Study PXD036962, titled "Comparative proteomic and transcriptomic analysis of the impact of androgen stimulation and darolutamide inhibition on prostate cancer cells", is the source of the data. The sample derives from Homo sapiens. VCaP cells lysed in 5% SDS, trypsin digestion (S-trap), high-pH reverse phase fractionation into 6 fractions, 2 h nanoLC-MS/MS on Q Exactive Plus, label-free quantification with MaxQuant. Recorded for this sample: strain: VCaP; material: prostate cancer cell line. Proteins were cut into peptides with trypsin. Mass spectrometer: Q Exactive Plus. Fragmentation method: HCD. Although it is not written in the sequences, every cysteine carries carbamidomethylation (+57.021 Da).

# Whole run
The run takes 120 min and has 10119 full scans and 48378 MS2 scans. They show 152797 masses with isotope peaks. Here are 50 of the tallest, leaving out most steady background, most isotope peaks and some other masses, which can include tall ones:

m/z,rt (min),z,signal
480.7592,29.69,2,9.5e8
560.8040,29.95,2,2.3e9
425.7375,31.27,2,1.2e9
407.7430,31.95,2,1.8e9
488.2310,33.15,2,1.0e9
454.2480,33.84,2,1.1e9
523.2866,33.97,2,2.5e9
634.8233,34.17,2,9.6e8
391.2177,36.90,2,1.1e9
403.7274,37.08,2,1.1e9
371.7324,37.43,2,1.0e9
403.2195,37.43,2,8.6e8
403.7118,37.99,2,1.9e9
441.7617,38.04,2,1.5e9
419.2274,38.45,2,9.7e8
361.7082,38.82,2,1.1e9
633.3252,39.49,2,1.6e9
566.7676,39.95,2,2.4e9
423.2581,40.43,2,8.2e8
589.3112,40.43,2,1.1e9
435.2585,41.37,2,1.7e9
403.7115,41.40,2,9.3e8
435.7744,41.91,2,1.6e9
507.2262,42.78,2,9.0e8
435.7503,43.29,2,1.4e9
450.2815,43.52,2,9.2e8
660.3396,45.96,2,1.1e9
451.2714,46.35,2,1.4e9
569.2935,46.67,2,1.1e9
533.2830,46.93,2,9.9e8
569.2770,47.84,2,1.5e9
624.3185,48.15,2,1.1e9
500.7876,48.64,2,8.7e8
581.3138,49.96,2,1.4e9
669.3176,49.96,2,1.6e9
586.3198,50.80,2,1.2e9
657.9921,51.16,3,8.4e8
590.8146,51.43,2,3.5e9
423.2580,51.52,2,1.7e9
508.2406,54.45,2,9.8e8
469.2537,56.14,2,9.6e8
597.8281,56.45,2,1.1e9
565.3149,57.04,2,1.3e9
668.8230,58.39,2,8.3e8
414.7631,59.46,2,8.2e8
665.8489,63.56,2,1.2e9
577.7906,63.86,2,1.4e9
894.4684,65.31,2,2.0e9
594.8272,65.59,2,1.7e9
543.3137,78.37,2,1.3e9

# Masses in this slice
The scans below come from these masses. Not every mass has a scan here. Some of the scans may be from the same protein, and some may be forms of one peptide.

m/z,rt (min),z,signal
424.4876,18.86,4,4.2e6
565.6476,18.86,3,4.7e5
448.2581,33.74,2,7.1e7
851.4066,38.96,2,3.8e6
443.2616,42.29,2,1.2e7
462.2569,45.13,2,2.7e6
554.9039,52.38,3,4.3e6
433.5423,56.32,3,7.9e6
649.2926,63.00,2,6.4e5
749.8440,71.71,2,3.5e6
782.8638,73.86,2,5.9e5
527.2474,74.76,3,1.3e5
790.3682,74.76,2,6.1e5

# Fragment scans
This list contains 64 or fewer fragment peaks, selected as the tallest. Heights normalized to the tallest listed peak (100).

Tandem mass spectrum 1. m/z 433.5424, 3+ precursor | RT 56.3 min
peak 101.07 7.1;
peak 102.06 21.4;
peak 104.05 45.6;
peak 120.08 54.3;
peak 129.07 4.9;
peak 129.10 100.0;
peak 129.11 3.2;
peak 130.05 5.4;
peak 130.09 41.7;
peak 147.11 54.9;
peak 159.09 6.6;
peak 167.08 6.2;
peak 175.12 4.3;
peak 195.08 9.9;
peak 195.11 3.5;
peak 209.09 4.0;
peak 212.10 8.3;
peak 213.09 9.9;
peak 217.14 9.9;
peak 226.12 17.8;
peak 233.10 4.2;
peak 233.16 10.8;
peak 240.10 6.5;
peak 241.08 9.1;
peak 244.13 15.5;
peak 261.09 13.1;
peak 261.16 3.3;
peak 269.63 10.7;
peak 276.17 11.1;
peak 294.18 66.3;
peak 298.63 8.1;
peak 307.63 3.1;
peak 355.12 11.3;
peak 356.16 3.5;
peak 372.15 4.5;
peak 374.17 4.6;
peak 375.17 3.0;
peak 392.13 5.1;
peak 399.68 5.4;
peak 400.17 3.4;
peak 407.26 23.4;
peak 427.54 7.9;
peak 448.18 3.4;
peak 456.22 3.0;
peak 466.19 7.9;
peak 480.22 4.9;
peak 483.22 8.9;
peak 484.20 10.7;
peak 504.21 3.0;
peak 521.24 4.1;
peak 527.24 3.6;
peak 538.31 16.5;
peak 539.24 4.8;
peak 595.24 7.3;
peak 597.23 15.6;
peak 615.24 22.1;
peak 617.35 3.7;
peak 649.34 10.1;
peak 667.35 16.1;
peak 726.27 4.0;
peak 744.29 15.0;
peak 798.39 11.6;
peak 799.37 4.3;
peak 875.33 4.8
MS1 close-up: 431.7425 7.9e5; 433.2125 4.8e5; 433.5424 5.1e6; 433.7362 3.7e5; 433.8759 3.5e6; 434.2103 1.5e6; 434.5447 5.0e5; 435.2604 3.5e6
Ranking:
* QEDKMEMLFK, probability 0.99
Annotation:
peak 101.07 7.1 = a1;
peak 102.06 21.4 = immonium E;
peak 104.05 45.6 = immonium M;
peak 120.08 54.3 = immonium F;
peak 129.07 4.9 = ?;
peak 129.10 100.0 = y1-H2O;
peak 129.11 3.2 = ?;
peak 130.05 5.4 = ?;
peak 130.09 41.7 = y1-NH3;
peak 147.11 54.9 = y1;
peak 159.09 6.6 = ?;
peak 167.08 6.2 = ?;
peak 175.12 4.3 = ?;
peak 195.08 9.9 = ?;
peak 195.11 3.5 = ?;
peak 209.09 4.0 = ?;
peak 212.10 8.3 = ?;
peak 213.09 9.9 = ?;
peak 217.14 9.9 = ?;
peak 226.12 17.8 = ?;
peak 233.10 4.2 = int(ME-CO);
peak 233.16 10.8 = int(LF-CO);
peak 240.10 6.5 = b2-H2O;
peak 241.08 9.1 = b2-NH3;
peak 244.13 15.5 = int(DK);
peak 261.09 13.1 = int(ME);
peak 261.16 3.3 = int(LF);
peak 269.63 10.7 = ?;
peak 276.17 11.1 = y2-H2O;
peak 294.18 66.3 = y2;
peak 298.63 8.1 = ?;
peak 307.63 3.1 = b5-H2O^2;
peak 355.12 11.3 = b3-H2O;
peak 356.16 3.5 = int(EML-H2O);
peak 372.15 4.5 = b6-H2O^2;
peak 374.17 4.6 = int(EML);
peak 375.17 3.0 = int(DKM);
peak 392.13 5.1 = int(MEM);
peak 399.68 5.4 = ?;
peak 400.17 3.4 = ?;
peak 407.26 23.4 = y3;
peak 427.54 7.9 = prec-H2O^3;
peak 448.18 3.4 = ?;
peak 456.22 3.0 = ?;
peak 466.19 7.9 = ?;
peak 480.22 4.9 = ?;
peak 483.22 8.9 = b4-H2O;
peak 484.20 10.7 = b4-NH3;
peak 504.21 3.0 = int(EDKM);
peak 521.24 4.1 = int(EMLF);
peak 527.24 3.6 = ?;
peak 538.31 16.5 = y4;
peak 539.24 4.8 = ?;
peak 595.24 7.3 = ?;
peak 597.23 15.6 = ?;
peak 615.24 22.1 = b5-NH3;
peak 617.35 3.7 = ?;
peak 649.34 10.1 = y5-H2O;
peak 667.35 16.1 = y5;
peak 726.27 4.0 = ?;
peak 744.29 15.0 = b6-NH3;
peak 798.39 11.6 = y6;
peak 799.37 4.3 = ?;
peak 875.33 4.8 = b7-NH3

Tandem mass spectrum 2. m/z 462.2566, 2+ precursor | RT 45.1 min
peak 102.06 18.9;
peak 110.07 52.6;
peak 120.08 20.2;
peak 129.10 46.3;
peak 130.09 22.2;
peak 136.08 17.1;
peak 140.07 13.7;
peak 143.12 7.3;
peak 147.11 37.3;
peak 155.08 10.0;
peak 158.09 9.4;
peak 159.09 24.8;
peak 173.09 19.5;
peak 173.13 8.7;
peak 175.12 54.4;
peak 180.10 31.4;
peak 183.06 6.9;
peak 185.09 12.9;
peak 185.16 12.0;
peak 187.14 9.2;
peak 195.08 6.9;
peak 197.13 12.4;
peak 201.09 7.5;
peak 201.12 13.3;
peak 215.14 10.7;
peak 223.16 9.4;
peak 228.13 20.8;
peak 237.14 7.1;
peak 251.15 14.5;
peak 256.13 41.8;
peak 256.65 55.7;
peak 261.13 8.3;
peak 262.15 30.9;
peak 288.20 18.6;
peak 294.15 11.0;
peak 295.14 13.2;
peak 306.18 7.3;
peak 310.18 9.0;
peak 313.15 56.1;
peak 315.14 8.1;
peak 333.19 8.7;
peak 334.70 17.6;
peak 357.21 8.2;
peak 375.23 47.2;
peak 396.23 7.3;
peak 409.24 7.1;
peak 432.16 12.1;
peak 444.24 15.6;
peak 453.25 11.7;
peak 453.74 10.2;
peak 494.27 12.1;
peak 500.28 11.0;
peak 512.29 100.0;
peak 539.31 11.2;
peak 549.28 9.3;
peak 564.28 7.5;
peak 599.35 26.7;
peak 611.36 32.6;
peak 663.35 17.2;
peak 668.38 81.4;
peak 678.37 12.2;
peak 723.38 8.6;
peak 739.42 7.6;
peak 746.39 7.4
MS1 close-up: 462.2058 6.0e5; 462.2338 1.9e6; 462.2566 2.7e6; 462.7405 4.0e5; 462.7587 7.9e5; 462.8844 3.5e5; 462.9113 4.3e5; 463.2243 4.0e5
Ranking:
* [Formyl]-NLGVHISR, probability 0.90
Annotation:
peak 102.06 18.9 = ?;
peak 110.07 52.6 = immonium H;
peak 120.08 20.2 = ?;
peak 129.10 46.3 = ?;
peak 130.09 22.2 = ?;
peak 136.08 17.1 = ?;
peak 140.07 13.7 = ?;
peak 143.12 7.3 = ?;
peak 147.11 37.3 = ?;
peak 155.08 10.0 = ?;
peak 158.09 9.4 = y1-NH3;
peak 159.09 24.8 = ?;
peak 173.09 19.5 = ?;
peak 173.13 8.7 = int(IS-CO);
peak 175.12 54.4 = y1;
peak 180.10 31.4 = ?;
peak 183.06 6.9 = ?;
peak 185.09 12.9 = ?;
peak 185.16 12.0 = ?;
peak 187.14 9.2 = ?;
peak 195.08 6.9 = ?;
peak 197.13 12.4 = ?;
peak 201.09 7.5 = ?;
peak 201.12 13.3 = int(IS);
peak 215.14 10.7 = ?;
peak 223.16 9.4 = int(HI-CO);
peak 228.13 20.8 = a2;
peak 237.14 7.1 = int(VH);
peak 251.15 14.5 = int(HI);
peak 256.13 41.8 = b2;
peak 256.65 55.7 = y4^2;
peak 261.13 8.3 = ?;
peak 262.15 30.9 = y2;
peak 288.20 18.6 = ?;
peak 294.15 11.0 = int(GVH);
peak 295.14 13.2 = b3-H2O;
peak 306.18 7.3 = y5^2;
peak 310.18 9.0 = ?;
peak 313.15 56.1 = b3;
peak 315.14 8.1 = ?;
peak 333.19 8.7 = ?;
peak 334.70 17.6 = y6^2;
peak 357.21 8.2 = ?;
peak 375.23 47.2 = y3;
peak 396.23 7.3 = ?;
peak 409.24 7.1 = ?;
peak 432.16 12.1 = ?;
peak 444.24 15.6 = ?;
peak 453.25 11.7 = prec-H2O^2;
peak 453.74 10.2 = prec-NH3^2;
peak 494.27 12.1 = ?;
peak 500.28 11.0 = ?;
peak 512.29 100.0 = y4;
peak 539.31 11.2 = ?;
peak 549.28 9.3 = b5;
peak 564.28 7.5 = ?;
peak 599.35 26.7 = ?;
peak 611.36 32.6 = y5;
peak 663.35 17.2 = ?;
peak 668.38 81.4 = y6;
peak 678.37 12.2 = ?;
peak 723.38 8.6 = ?;
peak 739.42 7.6 = ?;
peak 746.39 7.4 = ?

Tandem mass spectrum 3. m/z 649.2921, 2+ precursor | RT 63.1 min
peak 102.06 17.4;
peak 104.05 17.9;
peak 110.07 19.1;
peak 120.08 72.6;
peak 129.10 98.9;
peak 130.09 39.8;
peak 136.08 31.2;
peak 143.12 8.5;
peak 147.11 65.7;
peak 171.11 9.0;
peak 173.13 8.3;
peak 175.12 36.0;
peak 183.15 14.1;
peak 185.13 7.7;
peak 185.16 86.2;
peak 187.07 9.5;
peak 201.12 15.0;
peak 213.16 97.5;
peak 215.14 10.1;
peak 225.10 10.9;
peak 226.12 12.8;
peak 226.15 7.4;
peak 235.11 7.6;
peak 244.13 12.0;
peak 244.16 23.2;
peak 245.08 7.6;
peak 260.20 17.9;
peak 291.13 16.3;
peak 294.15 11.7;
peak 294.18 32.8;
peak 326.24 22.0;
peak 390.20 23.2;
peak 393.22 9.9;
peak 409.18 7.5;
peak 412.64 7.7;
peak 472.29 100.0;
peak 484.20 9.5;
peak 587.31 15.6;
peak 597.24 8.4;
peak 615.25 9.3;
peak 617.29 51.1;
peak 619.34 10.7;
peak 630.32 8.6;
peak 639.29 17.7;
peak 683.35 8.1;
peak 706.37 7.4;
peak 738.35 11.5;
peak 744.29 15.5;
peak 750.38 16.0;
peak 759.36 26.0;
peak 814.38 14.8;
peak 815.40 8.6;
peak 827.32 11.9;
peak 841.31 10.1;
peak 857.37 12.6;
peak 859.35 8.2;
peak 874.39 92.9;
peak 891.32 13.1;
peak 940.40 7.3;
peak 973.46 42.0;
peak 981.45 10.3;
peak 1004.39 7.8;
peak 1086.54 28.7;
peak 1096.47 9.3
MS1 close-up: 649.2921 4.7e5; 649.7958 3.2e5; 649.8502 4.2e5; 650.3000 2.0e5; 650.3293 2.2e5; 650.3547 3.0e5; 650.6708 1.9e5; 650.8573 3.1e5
Ranking:
* [Gln->pyro-Glu]-QEDKMEM[Oxidation]LFK, probability 0.99
Annotation:
peak 102.06 17.4 = immonium E;
peak 104.05 17.9 = immonium M;
peak 110.07 19.1 = ?;
peak 120.08 72.6 = immonium F;
peak 129.10 98.9 = y1-H2O;
peak 130.09 39.8 = y1-NH3;
peak 136.08 31.2 = ?;
peak 143.12 8.5 = ?;
peak 147.11 65.7 = y1;
peak 171.11 9.0 = ?;
peak 173.13 8.3 = ?;
peak 175.12 36.0 = ?;
peak 183.15 14.1 = ?;
peak 185.13 7.7 = ?;
peak 185.16 86.2 = ?;
peak 187.07 9.5 = ?;
peak 201.12 15.0 = ?;
peak 213.16 97.5 = ?;
peak 215.14 10.1 = ?;
peak 225.10 10.9 = ?;
peak 226.12 12.8 = ?;
peak 226.15 7.4 = ?;
peak 235.11 7.6 = ?;
peak 244.13 12.0 = ?;
peak 244.16 23.2 = ?;
peak 245.08 7.6 = ?;
peak 260.20 17.9 = ?;
peak 291.13 16.3 = ?;
peak 294.15 11.7 = ?;
peak 294.18 32.8 = y2;
peak 326.24 22.0 = ?;
peak 390.20 23.2 = ?;
peak 393.22 9.9 = ?;
peak 409.18 7.5 = ?;
peak 412.64 7.7 = ?;
peak 472.29 100.0 = ?;
peak 484.20 9.5 = b4;
peak 587.31 15.6 = ?;
peak 597.24 8.4 = b5-H2O;
peak 615.25 9.3 = b5;
peak 617.29 51.1 = prec-CH4SO^2;
peak 619.34 10.7 = y5-CH4SO;
peak 630.32 8.6 = ?;
peak 639.29 17.7 = ?;
peak 683.35 8.1 = y5;
peak 706.37 7.4 = ?;
peak 738.35 11.5 = ?;
peak 744.29 15.5 = b6;
peak 750.38 16.0 = y6-CH4SO;
peak 759.36 26.0 = ?;
peak 814.38 14.8 = y6;
peak 815.40 8.6 = ?;
peak 827.32 11.9 = b7-CH4SO;
peak 841.31 10.1 = ?;
peak 857.37 12.6 = ?;
peak 859.35 8.2 = ?;
peak 874.39 92.9 = ?;
peak 891.32 13.1 = b7;
peak 940.40 7.3 = b8-CH4SO;
peak 973.46 42.0 = ?;
peak 981.45 10.3 = ?;
peak 1004.39 7.8 = b8;
peak 1086.54 28.7 = ?;
peak 1096.47 9.3 = ?

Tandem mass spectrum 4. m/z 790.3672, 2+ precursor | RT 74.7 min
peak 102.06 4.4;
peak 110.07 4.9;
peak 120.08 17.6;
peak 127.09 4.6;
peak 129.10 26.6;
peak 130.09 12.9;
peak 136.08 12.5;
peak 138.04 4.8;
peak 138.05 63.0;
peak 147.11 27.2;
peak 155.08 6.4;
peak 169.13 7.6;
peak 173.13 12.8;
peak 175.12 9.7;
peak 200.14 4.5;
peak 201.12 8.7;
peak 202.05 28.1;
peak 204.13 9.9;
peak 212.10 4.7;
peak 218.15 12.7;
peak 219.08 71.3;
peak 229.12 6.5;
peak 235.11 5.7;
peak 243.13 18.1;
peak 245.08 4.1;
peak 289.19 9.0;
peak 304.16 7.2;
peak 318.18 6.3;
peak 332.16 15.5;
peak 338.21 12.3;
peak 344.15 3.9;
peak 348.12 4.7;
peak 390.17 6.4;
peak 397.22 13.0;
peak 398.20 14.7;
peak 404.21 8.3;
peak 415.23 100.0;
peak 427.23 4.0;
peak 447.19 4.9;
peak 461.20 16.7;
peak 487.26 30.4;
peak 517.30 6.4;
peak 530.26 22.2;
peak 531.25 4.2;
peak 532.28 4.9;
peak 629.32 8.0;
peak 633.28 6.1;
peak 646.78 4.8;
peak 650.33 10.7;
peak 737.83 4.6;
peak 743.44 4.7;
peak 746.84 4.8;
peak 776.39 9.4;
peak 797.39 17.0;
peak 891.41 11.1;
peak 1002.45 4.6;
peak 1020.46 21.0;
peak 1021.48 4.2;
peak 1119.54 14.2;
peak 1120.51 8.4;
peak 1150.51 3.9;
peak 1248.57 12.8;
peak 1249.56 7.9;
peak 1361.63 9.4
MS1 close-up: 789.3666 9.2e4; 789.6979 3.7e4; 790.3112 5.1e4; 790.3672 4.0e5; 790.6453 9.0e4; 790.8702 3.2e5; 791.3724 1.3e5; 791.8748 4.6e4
Ranking:
* AM[Oxidation]IEVEDFVDPNGK, probability 0.99
Annotation:
peak 102.06 4.4 = immonium E;
peak 110.07 4.9 = ?;
peak 120.08 17.6 = immonium F;
peak 127.09 4.6 = ?;
peak 129.10 26.6 = y1-H2O;
peak 130.09 12.9 = y1-NH3;
peak 136.08 12.5 = ?;
peak 138.04 4.8 = ?;
peak 138.05 63.0 = ?;
peak 147.11 27.2 = y1;
peak 155.08 6.4 = b2-CH4SO;
peak 169.13 7.6 = ?;
peak 173.13 12.8 = ?;
peak 175.12 9.7 = ?;
peak 200.14 4.5 = ?;
peak 201.12 8.7 = int(EV-CO);
peak 202.05 28.1 = ?;
peak 204.13 9.9 = y2;
peak 212.10 4.7 = int(PN);
peak 218.15 12.7 = ?;
peak 219.08 71.3 = b2;
peak 229.12 6.5 = int(EV);
peak 235.11 5.7 = ?;
peak 243.13 18.1 = int(IE);
peak 245.08 4.1 = int(ED);
peak 289.19 9.0 = ?;
peak 304.16 7.2 = a3;
peak 318.18 6.3 = y3;
peak 332.16 15.5 = b3;
peak 338.21 12.3 = ?;
peak 344.15 3.9 = int(VED);
peak 348.12 4.7 = ?;
peak 390.17 6.4 = int(M[Oxidation]IE);
peak 397.22 13.0 = y4-H2O;
peak 398.20 14.7 = y4-NH3;
peak 404.21 8.3 = ?;
peak 415.23 100.0 = y4;
peak 427.23 4.0 = ?;
peak 447.19 4.9 = ?;
peak 461.20 16.7 = b4;
peak 487.26 30.4 = ?;
peak 517.30 6.4 = ?;
peak 530.26 22.2 = y5;
peak 531.25 4.2 = ?;
peak 532.28 4.9 = ?;
peak 629.32 8.0 = y6;
peak 633.28 6.1 = ?;
peak 646.78 4.8 = ?;
peak 650.33 10.7 = ?;
peak 737.83 4.6 = ?;
peak 743.44 4.7 = ?;
peak 746.84 4.8 = ?;
peak 776.39 9.4 = y7;
peak 797.39 17.0 = ?;
peak 891.41 11.1 = y8;
peak 1002.45 4.6 = y9-H2O;
peak 1020.46 21.0 = y9;
peak 1021.48 4.2 = ?;
peak 1119.54 14.2 = y10;
peak 1120.51 8.4 = ?;
peak 1150.51 3.9 = ?;
peak 1248.57 12.8 = y11;
peak 1249.56 7.9 = ?;
peak 1361.63 9.4 = ?

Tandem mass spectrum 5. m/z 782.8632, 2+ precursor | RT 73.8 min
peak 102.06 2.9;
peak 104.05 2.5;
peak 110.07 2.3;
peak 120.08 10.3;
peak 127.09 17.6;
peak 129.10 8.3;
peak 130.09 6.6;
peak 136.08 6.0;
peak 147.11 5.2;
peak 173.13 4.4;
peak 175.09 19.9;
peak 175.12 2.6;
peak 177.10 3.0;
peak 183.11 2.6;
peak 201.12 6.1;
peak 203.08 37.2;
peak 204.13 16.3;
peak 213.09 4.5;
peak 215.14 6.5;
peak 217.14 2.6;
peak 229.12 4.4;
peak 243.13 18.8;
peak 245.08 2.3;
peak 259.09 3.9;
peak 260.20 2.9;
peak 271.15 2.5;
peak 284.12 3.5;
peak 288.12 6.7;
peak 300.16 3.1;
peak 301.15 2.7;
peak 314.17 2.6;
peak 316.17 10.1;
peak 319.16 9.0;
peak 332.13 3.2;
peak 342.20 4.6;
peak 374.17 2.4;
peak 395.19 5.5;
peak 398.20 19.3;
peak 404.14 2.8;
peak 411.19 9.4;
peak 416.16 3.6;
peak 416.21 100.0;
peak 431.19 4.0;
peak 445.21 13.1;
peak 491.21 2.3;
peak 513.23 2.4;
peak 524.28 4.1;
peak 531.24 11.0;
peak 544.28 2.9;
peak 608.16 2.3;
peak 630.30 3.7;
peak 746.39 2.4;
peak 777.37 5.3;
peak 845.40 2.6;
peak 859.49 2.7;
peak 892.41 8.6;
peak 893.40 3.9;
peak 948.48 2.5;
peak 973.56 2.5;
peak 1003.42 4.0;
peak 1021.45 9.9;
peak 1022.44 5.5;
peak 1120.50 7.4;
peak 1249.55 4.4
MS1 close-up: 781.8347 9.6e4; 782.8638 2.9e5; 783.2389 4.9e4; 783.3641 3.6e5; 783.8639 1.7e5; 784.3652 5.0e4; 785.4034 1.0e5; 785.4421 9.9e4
Ranking:
* AMIEVEDFVDPN[Deamidated]GK, probability 0.99
Annotation:
peak 102.06 2.9 = immonium E;
peak 104.05 2.5 = immonium M;
peak 110.07 2.3 = ?;
peak 120.08 10.3 = immonium F;
peak 127.09 17.6 = ?;
peak 129.10 8.3 = y1-H2O;
peak 130.09 6.6 = y1-NH3;
peak 136.08 6.0 = ?;
peak 147.11 5.2 = y1;
peak 173.13 4.4 = ?;
peak 175.09 19.9 = a2;
peak 175.12 2.6 = ?;
peak 177.10 3.0 = ?;
peak 183.11 2.6 = ?;
peak 201.12 6.1 = int(EV-CO);
peak 203.08 37.2 = b2;
peak 204.13 16.3 = y2;
peak 213.09 4.5 = int(DP);
peak 215.14 6.5 = int(IE-CO);
peak 217.14 2.6 = ?;
peak 229.12 4.4 = int(EV);
peak 243.13 18.8 = int(IE);
peak 245.08 2.3 = int(ED);
peak 259.09 3.9 = ?;
peak 260.20 2.9 = ?;
peak 271.15 2.5 = ?;
peak 284.12 3.5 = ?;
peak 288.12 6.7 = ?;
peak 300.16 3.1 = ?;
peak 301.15 2.7 = y3-H2O;
peak 314.17 2.6 = ?;
peak 316.17 10.1 = b3;
peak 319.16 9.0 = y3;
peak 332.13 3.2 = ?;
peak 342.20 4.6 = int(IEV);
peak 374.17 2.4 = int(MIE);
peak 395.19 5.5 = ?;
peak 398.20 19.3 = y4-H2O;
peak 404.14 2.8 = ?;
peak 411.19 9.4 = ?;
peak 416.16 3.6 = ?;
peak 416.21 100.0 = y4;
peak 431.19 4.0 = ?;
peak 445.21 13.1 = b4;
peak 491.21 2.3 = int(VEDF);
peak 513.23 2.4 = y5-H2O;
peak 524.28 4.1 = ?;
peak 531.24 11.0 = y5;
peak 544.28 2.9 = b5;
peak 608.16 2.3 = ?;
peak 630.30 3.7 = y6;
peak 746.39 2.4 = ?;
peak 777.37 5.3 = y7;
peak 845.40 2.6 = ?;
peak 859.49 2.7 = ?;
peak 892.41 8.6 = y8;
peak 893.40 3.9 = ?;
peak 948.48 2.5 = ?;
peak 973.56 2.5 = ?;
peak 1003.42 4.0 = y9-H2O;
peak 1021.45 9.9 = y9;
peak 1022.44 5.5 = ?;
peak 1120.50 7.4 = y10;
peak 1249.55 4.4 = y11

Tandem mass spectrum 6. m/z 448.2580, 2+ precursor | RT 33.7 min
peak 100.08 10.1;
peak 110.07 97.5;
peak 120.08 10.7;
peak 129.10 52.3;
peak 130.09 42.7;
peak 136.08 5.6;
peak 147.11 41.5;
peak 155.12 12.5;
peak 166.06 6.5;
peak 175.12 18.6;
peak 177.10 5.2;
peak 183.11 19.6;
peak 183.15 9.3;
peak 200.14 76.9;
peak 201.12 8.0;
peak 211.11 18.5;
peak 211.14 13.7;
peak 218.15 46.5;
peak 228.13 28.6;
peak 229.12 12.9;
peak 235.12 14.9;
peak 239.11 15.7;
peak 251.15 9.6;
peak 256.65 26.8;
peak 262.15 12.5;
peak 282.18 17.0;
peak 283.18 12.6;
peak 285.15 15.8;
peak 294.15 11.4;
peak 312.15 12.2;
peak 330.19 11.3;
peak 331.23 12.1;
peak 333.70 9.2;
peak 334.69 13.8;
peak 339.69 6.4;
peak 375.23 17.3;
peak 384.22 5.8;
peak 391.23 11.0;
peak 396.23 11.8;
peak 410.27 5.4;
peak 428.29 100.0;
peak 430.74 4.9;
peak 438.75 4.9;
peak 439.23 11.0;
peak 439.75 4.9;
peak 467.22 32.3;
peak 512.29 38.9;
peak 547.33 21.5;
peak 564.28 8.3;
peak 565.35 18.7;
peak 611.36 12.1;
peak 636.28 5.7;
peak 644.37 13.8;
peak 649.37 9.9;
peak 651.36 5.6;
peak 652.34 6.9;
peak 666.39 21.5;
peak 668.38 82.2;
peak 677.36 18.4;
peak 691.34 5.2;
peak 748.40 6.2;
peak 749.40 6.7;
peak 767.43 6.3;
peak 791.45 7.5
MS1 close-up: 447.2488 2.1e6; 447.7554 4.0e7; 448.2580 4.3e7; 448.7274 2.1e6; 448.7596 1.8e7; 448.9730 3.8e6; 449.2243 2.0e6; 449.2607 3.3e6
Compared with scan 2, this peptide measures about 28.00 Da lighter. The peaks in common include that scan's y1, y2, y3, y4, y4^2, y5, y6 and y6^2. Shifted by that mass: that scan's b2 to 228.13, b3 to 285.15.
Ranking:
* NLGVHISR, probability 0.99
Annotation:
peak 100.08 10.1 = ?;
peak 110.07 97.5 = immonium H;
peak 120.08 10.7 = ?;
peak 129.10 52.3 = ?;
peak 130.09 42.7 = ?;
peak 136.08 5.6 = ?;
peak 147.11 41.5 = ?;
peak 155.12 12.5 = ?;
peak 166.06 6.5 = ?;
peak 175.12 18.6 = y1;
peak 177.10 5.2 = ?;
peak 183.11 19.6 = ?;
peak 183.15 9.3 = ?;
peak 200.14 76.9 = a2;
peak 201.12 8.0 = ?;
peak 211.11 18.5 = b2-NH3;
peak 211.14 13.7 = ?;
peak 218.15 46.5 = ?;
peak 228.13 28.6 = b2;
peak 229.12 12.9 = ?;
peak 235.12 14.9 = ?;
peak 239.11 15.7 = ?;
peak 251.15 9.6 = ?;
peak 256.65 26.8 = y4^2;
peak 262.15 12.5 = y2;
peak 282.18 17.0 = ?;
peak 283.18 12.6 = ?;
peak 285.15 15.8 = b3;
peak 294.15 11.4 = ?;
peak 312.15 12.2 = ?;
peak 330.19 11.3 = ?;
peak 331.23 12.1 = ?;
peak 333.70 9.2 = ?;
peak 334.69 13.8 = y6^2;
peak 339.69 6.4 = ?;
peak 375.23 17.3 = y3;
peak 384.22 5.8 = b4;
peak 391.23 11.0 = ?;
peak 396.23 11.8 = ?;
peak 410.27 5.4 = ?;
peak 428.29 100.0 = ?;
peak 430.74 4.9 = ?;
peak 438.75 4.9 = ?;
peak 439.23 11.0 = ?;
peak 439.75 4.9 = prec-NH3^2;
peak 467.22 32.3 = ?;
peak 512.29 38.9 = y4;
peak 547.33 21.5 = ?;
peak 564.28 8.3 = ?;
peak 565.35 18.7 = ?;
peak 611.36 12.1 = y5;
peak 636.28 5.7 = ?;
peak 644.37 13.8 = ?;
peak 649.37 9.9 = ?;
peak 651.36 5.6 = y6-NH3;
peak 652.34 6.9 = ?;
peak 666.39 21.5 = ?;
peak 668.38 82.2 = y6;
peak 677.36 18.4 = ?;
peak 691.34 5.2 = ?;
peak 748.40 6.2 = ?;
peak 749.40 6.7 = ?;
peak 767.43 6.3 = ?;
peak 791.45 7.5 = ?

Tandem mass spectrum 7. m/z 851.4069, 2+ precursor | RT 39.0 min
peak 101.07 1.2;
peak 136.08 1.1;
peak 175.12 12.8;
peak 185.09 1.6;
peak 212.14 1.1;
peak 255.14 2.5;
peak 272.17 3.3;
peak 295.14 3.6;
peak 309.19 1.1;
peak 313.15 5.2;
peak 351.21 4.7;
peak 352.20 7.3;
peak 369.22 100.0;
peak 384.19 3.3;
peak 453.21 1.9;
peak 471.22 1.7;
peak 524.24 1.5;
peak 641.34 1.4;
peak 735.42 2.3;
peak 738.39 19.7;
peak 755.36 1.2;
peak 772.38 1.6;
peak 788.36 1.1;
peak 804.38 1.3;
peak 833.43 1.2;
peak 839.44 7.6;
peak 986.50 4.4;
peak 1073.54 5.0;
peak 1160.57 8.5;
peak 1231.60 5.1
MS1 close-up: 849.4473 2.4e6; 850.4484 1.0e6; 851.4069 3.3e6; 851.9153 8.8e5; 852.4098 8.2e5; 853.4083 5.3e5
Ranking:
* SAPSQASSFTPPASGGPR, probability 0.90
Annotation:
peak 101.07 1.2 = immonium Q;
peak 136.08 1.1 = ?;
peak 175.12 12.8 = y1;
peak 185.09 1.6 = ?;
peak 212.14 1.1 = ?;
peak 255.14 2.5 = y2-NH3;
peak 272.17 3.3 = y2;
peak 295.14 3.6 = int(PSQ-H2O);
peak 309.19 1.1 = ?;
peak 313.15 5.2 = int(PSQ);
peak 351.21 4.7 = ?;
peak 352.20 7.3 = ?;
peak 369.22 100.0 = ?;
peak 384.19 3.3 = int(APSQ);
peak 453.21 1.9 = b5-H2O;
peak 471.22 1.7 = b5;
peak 524.24 1.5 = b6-H2O;
peak 641.34 1.4 = y7;
peak 735.42 2.3 = ?;
peak 738.39 19.7 = y8;
peak 755.36 1.2 = ?;
peak 772.38 1.6 = y16^2;
peak 788.36 1.1 = ?;
peak 804.38 1.3 = ?;
peak 833.43 1.2 = ?;
peak 839.44 7.6 = y9;
peak 986.50 4.4 = y10;
peak 1073.54 5.0 = y11;
peak 1160.57 8.5 = y12;
peak 1231.60 5.1 = y13

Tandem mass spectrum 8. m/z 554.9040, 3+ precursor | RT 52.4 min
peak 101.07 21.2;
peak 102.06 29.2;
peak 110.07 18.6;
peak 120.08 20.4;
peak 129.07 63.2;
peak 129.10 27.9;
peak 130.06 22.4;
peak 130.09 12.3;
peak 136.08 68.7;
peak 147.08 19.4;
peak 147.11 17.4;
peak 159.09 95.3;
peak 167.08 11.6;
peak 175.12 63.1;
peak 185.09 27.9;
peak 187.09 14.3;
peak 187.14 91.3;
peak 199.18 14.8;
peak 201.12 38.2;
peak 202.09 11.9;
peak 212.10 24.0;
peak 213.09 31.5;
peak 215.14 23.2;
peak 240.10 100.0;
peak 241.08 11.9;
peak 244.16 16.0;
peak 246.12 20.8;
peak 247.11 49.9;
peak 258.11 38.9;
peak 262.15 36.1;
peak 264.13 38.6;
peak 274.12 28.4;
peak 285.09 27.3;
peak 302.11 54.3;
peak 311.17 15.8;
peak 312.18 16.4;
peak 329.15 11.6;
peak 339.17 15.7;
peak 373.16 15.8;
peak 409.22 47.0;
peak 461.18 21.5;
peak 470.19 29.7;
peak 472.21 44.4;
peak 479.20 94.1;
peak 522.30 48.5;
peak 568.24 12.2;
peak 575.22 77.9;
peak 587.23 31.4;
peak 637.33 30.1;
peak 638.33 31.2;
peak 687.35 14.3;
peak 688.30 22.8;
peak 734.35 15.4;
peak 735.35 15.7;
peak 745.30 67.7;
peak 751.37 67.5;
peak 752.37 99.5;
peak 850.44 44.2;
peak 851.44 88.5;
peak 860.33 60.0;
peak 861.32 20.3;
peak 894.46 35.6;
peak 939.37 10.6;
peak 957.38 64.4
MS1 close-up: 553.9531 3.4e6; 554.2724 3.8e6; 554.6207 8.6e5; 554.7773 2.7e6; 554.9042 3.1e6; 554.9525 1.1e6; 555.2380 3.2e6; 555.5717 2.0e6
Ranking:
* QYWDIPDGTDCHR, probability 0.99
Annotation:
peak 101.07 21.2 = a1;
peak 102.06 29.2 = ?;
peak 110.07 18.6 = immonium H;
peak 120.08 20.4 = ?;
peak 129.07 63.2 = ?;
peak 129.10 27.9 = ?;
peak 130.06 22.4 = ?;
peak 130.09 12.3 = ?;
peak 136.08 68.7 = immonium Y;
peak 147.08 19.4 = ?;
peak 147.11 17.4 = ?;
peak 159.09 95.3 = immonium W;
peak 167.08 11.6 = ?;
peak 175.12 63.1 = y1;
peak 185.09 27.9 = ?;
peak 187.09 14.3 = ?;
peak 187.14 91.3 = ?;
peak 199.18 14.8 = ?;
peak 201.12 38.2 = ?;
peak 202.09 11.9 = ?;
peak 212.10 24.0 = ?;
peak 213.09 31.5 = ?;
peak 215.14 23.2 = ?;
peak 240.10 100.0 = ?;
peak 241.08 11.9 = ?;
peak 244.16 16.0 = ?;
peak 246.12 20.8 = ?;
peak 247.11 49.9 = ?;
peak 258.11 38.9 = ?;
peak 262.15 36.1 = ?;
peak 264.13 38.6 = a2;
peak 274.12 28.4 = b2-H2O;
peak 285.09 27.3 = ?;
peak 302.11 54.3 = ?;
peak 311.17 15.8 = ?;
peak 312.18 16.4 = y2;
peak 329.15 11.6 = ?;
peak 339.17 15.7 = ?;
peak 373.16 15.8 = y6^2;
peak 409.22 47.0 = ?;
peak 461.18 21.5 = b3-NH3;
peak 470.19 29.7 = y8-H2O^2;
peak 472.21 44.4 = y3;
peak 479.20 94.1 = y8^2;
peak 522.30 48.5 = ?;
peak 568.24 12.2 = ?;
peak 575.22 77.9 = b4-H2O;
peak 587.23 31.4 = y4;
peak 637.33 30.1 = ?;
peak 638.33 31.2 = ?;
peak 687.35 14.3 = ?;
peak 688.30 22.8 = ?;
peak 734.35 15.4 = ?;
peak 735.35 15.7 = ?;
peak 745.30 67.7 = y6;
peak 751.37 67.5 = ?;
peak 752.37 99.5 = ?;
peak 850.44 44.2 = ?;
peak 851.44 88.5 = ?;
peak 860.33 60.0 = y7;
peak 861.32 20.3 = ?;
peak 894.46 35.6 = ?;
peak 939.37 10.6 = y8-H2O;
peak 957.38 64.4 = y8
Likely interfering peptide: EQVNDLFSR (2+), giving b2 at 258.11 | y2 at 262.15 | y3 at 409.22 | y4 at 522.30 | y5 at 637.33 | y6 at 751.37 | y7 at 850.44

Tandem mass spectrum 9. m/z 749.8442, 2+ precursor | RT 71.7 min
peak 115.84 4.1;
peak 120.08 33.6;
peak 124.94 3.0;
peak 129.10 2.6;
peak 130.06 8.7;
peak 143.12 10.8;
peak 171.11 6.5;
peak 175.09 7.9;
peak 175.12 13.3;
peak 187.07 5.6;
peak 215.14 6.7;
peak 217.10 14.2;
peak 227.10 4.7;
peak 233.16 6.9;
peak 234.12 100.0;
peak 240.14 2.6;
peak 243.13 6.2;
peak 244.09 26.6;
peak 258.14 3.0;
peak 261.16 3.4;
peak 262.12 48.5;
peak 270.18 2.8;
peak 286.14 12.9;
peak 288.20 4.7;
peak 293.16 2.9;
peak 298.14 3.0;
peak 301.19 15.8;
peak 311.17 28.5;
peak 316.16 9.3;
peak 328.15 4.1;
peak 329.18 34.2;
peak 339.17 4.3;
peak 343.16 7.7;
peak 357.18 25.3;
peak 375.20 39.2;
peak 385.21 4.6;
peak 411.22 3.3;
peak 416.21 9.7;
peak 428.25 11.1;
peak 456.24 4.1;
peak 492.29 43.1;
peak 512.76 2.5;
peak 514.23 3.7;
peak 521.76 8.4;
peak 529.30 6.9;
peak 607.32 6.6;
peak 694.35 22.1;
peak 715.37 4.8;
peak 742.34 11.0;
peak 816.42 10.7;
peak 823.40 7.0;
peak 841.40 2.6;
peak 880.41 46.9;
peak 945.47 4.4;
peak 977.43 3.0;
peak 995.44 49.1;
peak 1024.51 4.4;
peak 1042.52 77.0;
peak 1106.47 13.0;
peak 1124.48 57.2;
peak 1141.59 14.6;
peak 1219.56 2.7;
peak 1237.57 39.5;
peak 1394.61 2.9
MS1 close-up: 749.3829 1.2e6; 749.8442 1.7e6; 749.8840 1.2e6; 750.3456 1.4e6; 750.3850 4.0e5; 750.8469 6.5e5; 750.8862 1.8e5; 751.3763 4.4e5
Ranking:
* NFLEDGESDGFLR, probability 0.99
Annotation:
peak 115.84 4.1 = ?;
peak 120.08 33.6 = immonium F;
peak 124.94 3.0 = ?;
peak 129.10 2.6 = ?;
peak 130.06 8.7 = ?;
peak 143.12 10.8 = ?;
peak 171.11 6.5 = ?;
peak 175.09 7.9 = ?;
peak 175.12 13.3 = y1;
peak 187.07 5.6 = ?;
peak 215.14 6.7 = int(LE-CO);
peak 217.10 14.2 = ?;
peak 227.10 4.7 = ?;
peak 233.16 6.9 = int(FL-CO);
peak 234.12 100.0 = a2;
peak 240.14 2.6 = ?;
peak 243.13 6.2 = int(LE);
peak 244.09 26.6 = ?;
peak 258.14 3.0 = ?;
peak 261.16 3.4 = int(FL);
peak 262.12 48.5 = b2;
peak 270.18 2.8 = ?;
peak 286.14 12.9 = ?;
peak 288.20 4.7 = y2;
peak 293.16 2.9 = ?;
peak 298.14 3.0 = ?;
peak 301.19 15.8 = ?;
peak 311.17 28.5 = ?;
peak 316.16 9.3 = ?;
peak 328.15 4.1 = ?;
peak 329.18 34.2 = ?;
peak 339.17 4.3 = y6-NH3^2;
peak 343.16 7.7 = ?;
peak 357.18 25.3 = ?;
peak 375.20 39.2 = b3;
peak 385.21 4.6 = ?;
peak 411.22 3.3 = ?;
peak 416.21 9.7 = ?;
peak 428.25 11.1 = ?;
peak 456.24 4.1 = ?;
peak 492.29 43.1 = y4;
peak 512.76 2.5 = ?;
peak 514.23 3.7 = ?;
peak 521.76 8.4 = ?;
peak 529.30 6.9 = ?;
peak 607.32 6.6 = y5;
peak 694.35 22.1 = y6;
peak 715.37 4.8 = ?;
peak 742.34 11.0 = ?;
peak 816.42 10.7 = ?;
peak 823.40 7.0 = y7;
peak 841.40 2.6 = ?;
peak 880.41 46.9 = y8;
peak 945.47 4.4 = ?;
peak 977.43 3.0 = y9-H2O;
peak 995.44 49.1 = y9;
peak 1024.51 4.4 = ?;
peak 1042.52 77.0 = ?;
peak 1106.47 13.0 = y10-H2O;
peak 1124.48 57.2 = y10;
peak 1141.59 14.6 = ?;
peak 1219.56 2.7 = y11-H2O;
peak 1237.57 39.5 = y11;
peak 1394.61 2.9 = ?
Likely interfering peptide: ADGIVPETWIDGPK (2+), giving b2 at 187.07 | b3 at 244.09 | y3 at 301.19 | b4 at 357.18 | y4 at 416.21 | b5 at 456.24 | y5 at 529.30 | y6 at 715.37 | y7 at 816.42 | y8 at 945.47 | y9 at 1042.52 | y10 at 1141.59

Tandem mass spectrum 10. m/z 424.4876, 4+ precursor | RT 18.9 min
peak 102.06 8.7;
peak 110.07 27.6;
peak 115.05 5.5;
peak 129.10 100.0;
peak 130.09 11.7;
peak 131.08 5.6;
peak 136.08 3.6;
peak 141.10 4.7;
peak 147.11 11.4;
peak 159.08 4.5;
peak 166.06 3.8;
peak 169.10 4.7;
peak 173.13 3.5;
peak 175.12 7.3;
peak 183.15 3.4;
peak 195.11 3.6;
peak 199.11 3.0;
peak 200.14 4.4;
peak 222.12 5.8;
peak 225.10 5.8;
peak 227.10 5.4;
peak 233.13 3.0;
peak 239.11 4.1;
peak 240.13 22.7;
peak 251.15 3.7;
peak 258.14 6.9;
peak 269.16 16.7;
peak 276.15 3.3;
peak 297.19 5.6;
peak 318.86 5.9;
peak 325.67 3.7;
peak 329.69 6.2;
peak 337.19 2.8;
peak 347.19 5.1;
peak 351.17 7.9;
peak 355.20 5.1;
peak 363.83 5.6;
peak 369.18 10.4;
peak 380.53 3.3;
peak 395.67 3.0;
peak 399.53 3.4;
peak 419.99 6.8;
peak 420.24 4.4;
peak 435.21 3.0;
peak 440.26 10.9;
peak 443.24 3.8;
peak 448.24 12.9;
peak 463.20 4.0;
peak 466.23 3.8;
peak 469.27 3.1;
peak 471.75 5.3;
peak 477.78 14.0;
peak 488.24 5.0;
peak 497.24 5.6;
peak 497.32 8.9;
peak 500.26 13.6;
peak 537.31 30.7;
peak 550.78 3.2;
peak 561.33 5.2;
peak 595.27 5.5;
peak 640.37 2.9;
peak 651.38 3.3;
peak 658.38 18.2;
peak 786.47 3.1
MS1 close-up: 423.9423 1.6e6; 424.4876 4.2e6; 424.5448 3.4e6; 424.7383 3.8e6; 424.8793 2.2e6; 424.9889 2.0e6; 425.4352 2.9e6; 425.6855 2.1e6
Ranking:
* EKEPEKPAKPLTAEK, probability 0.99
Annotation:
peak 102.06 8.7 = a1;
peak 110.07 27.6 = ?;
peak 115.05 5.5 = ?;
peak 129.10 100.0 = y1-H2O;
peak 130.09 11.7 = y1-NH3;
peak 131.08 5.6 = ?;
peak 136.08 3.6 = ?;
peak 141.10 4.7 = ?;
peak 147.11 11.4 = y1;
peak 159.08 4.5 = ?;
peak 166.06 3.8 = ?;
peak 169.10 4.7 = ?;
peak 173.13 3.5 = ?;
peak 175.12 7.3 = ?;
peak 183.15 3.4 = ?;
peak 195.11 3.6 = ?;
peak 199.11 3.0 = ?;
peak 200.14 4.4 = ?;
peak 222.12 5.8 = ?;
peak 225.10 5.8 = ?;
peak 227.10 5.4 = ?;
peak 233.13 3.0 = ?;
peak 239.11 4.1 = ?;
peak 240.13 22.7 = b2-H2O;
peak 251.15 3.7 = ?;
peak 258.14 6.9 = b2;
peak 269.16 16.7 = ?;
peak 276.15 3.3 = y2;
peak 297.19 5.6 = int(KPA);
peak 318.86 5.9 = y9^3;
peak 325.67 3.7 = ?;
peak 329.69 6.2 = y6^2;
peak 337.19 2.8 = int(KEP-H2O);
peak 347.19 5.1 = y3;
peak 351.17 7.9 = ?;
peak 355.20 5.1 = int(KEP);
peak 363.83 5.6 = ?;
peak 369.18 10.4 = b3-H2O;
peak 380.53 3.3 = ?;
peak 395.67 3.0 = ?;
peak 399.53 3.4 = ?;
peak 419.99 6.8 = prec-H2O^4;
peak 420.24 4.4 = prec-NH3^4;
peak 435.21 3.0 = ?;
peak 440.26 10.9 = ?;
peak 443.24 3.8 = ?;
peak 448.24 12.9 = y4;
peak 463.20 4.0 = ?;
peak 466.23 3.8 = b4-H2O;
peak 469.27 3.1 = y9-NH3^2;
peak 471.75 5.3 = ?;
peak 477.78 14.0 = y9^2;
peak 488.24 5.0 = ?;
peak 497.24 5.6 = ?;
peak 497.32 8.9 = ?;
peak 500.26 13.6 = ?;
peak 537.31 30.7 = ?;
peak 550.78 3.2 = ?;
peak 561.33 5.2 = y5;
peak 595.27 5.5 = b5-H2O;
peak 640.37 2.9 = y6-H2O;
peak 651.38 3.3 = int(PEKPAK);
peak 658.38 18.2 = y6;
peak 786.47 3.1 = y7

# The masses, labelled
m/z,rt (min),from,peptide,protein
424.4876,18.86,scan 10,EKEPEKPAKPLTAEK,SMAP1 (or a close relative)
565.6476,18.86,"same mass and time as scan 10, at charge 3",EKEPEKPAKPLTAEK,SMAP1 (or a close relative)
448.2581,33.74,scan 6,NLGVHISR,SMAP1 (or a close relative)
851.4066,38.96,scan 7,SAPSQASSFTPPASGGPR,SEC24C
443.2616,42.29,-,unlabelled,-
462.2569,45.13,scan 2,[Formyl]-NLGVHISR,SMAP1 (or a close relative)
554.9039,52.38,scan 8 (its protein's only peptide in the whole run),QYWDIPDGTDCHR,NDUFA11 (rests on one peptide)
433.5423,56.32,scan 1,QEDKMEMLFK,SEC24C
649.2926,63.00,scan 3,[Gln->pyro-Glu]-QEDKMEM[Oxidation]LFK,SEC24C
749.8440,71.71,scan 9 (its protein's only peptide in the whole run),NFLEDGESDGFLR,TMEM59 (rests on one peptide)
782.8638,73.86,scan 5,AMIEVEDFVDPN[Deamidated]GK,GBF1
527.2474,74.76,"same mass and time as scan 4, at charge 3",AM[Oxidation]IEVEDFVDPNGK,GBF1
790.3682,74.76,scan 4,AM[Oxidation]IEVEDFVDPNGK,GBF1

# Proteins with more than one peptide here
- Scans 1, 3 and 7: 2 peptides of Protein transport protein Sec24C (SEC24C, P53992). These scans cover residues 205-222 and 1054-1063 of its 1094 residues.
- Scans 2, 6 and 10: 2 peptides of Isoform 2 of Stromal membrane-associated protein 1 (SMAP1, Q8IYB5-2). These scans cover residues 62-69 and 151-165 of its 440 residues. Each could also come from a close relative.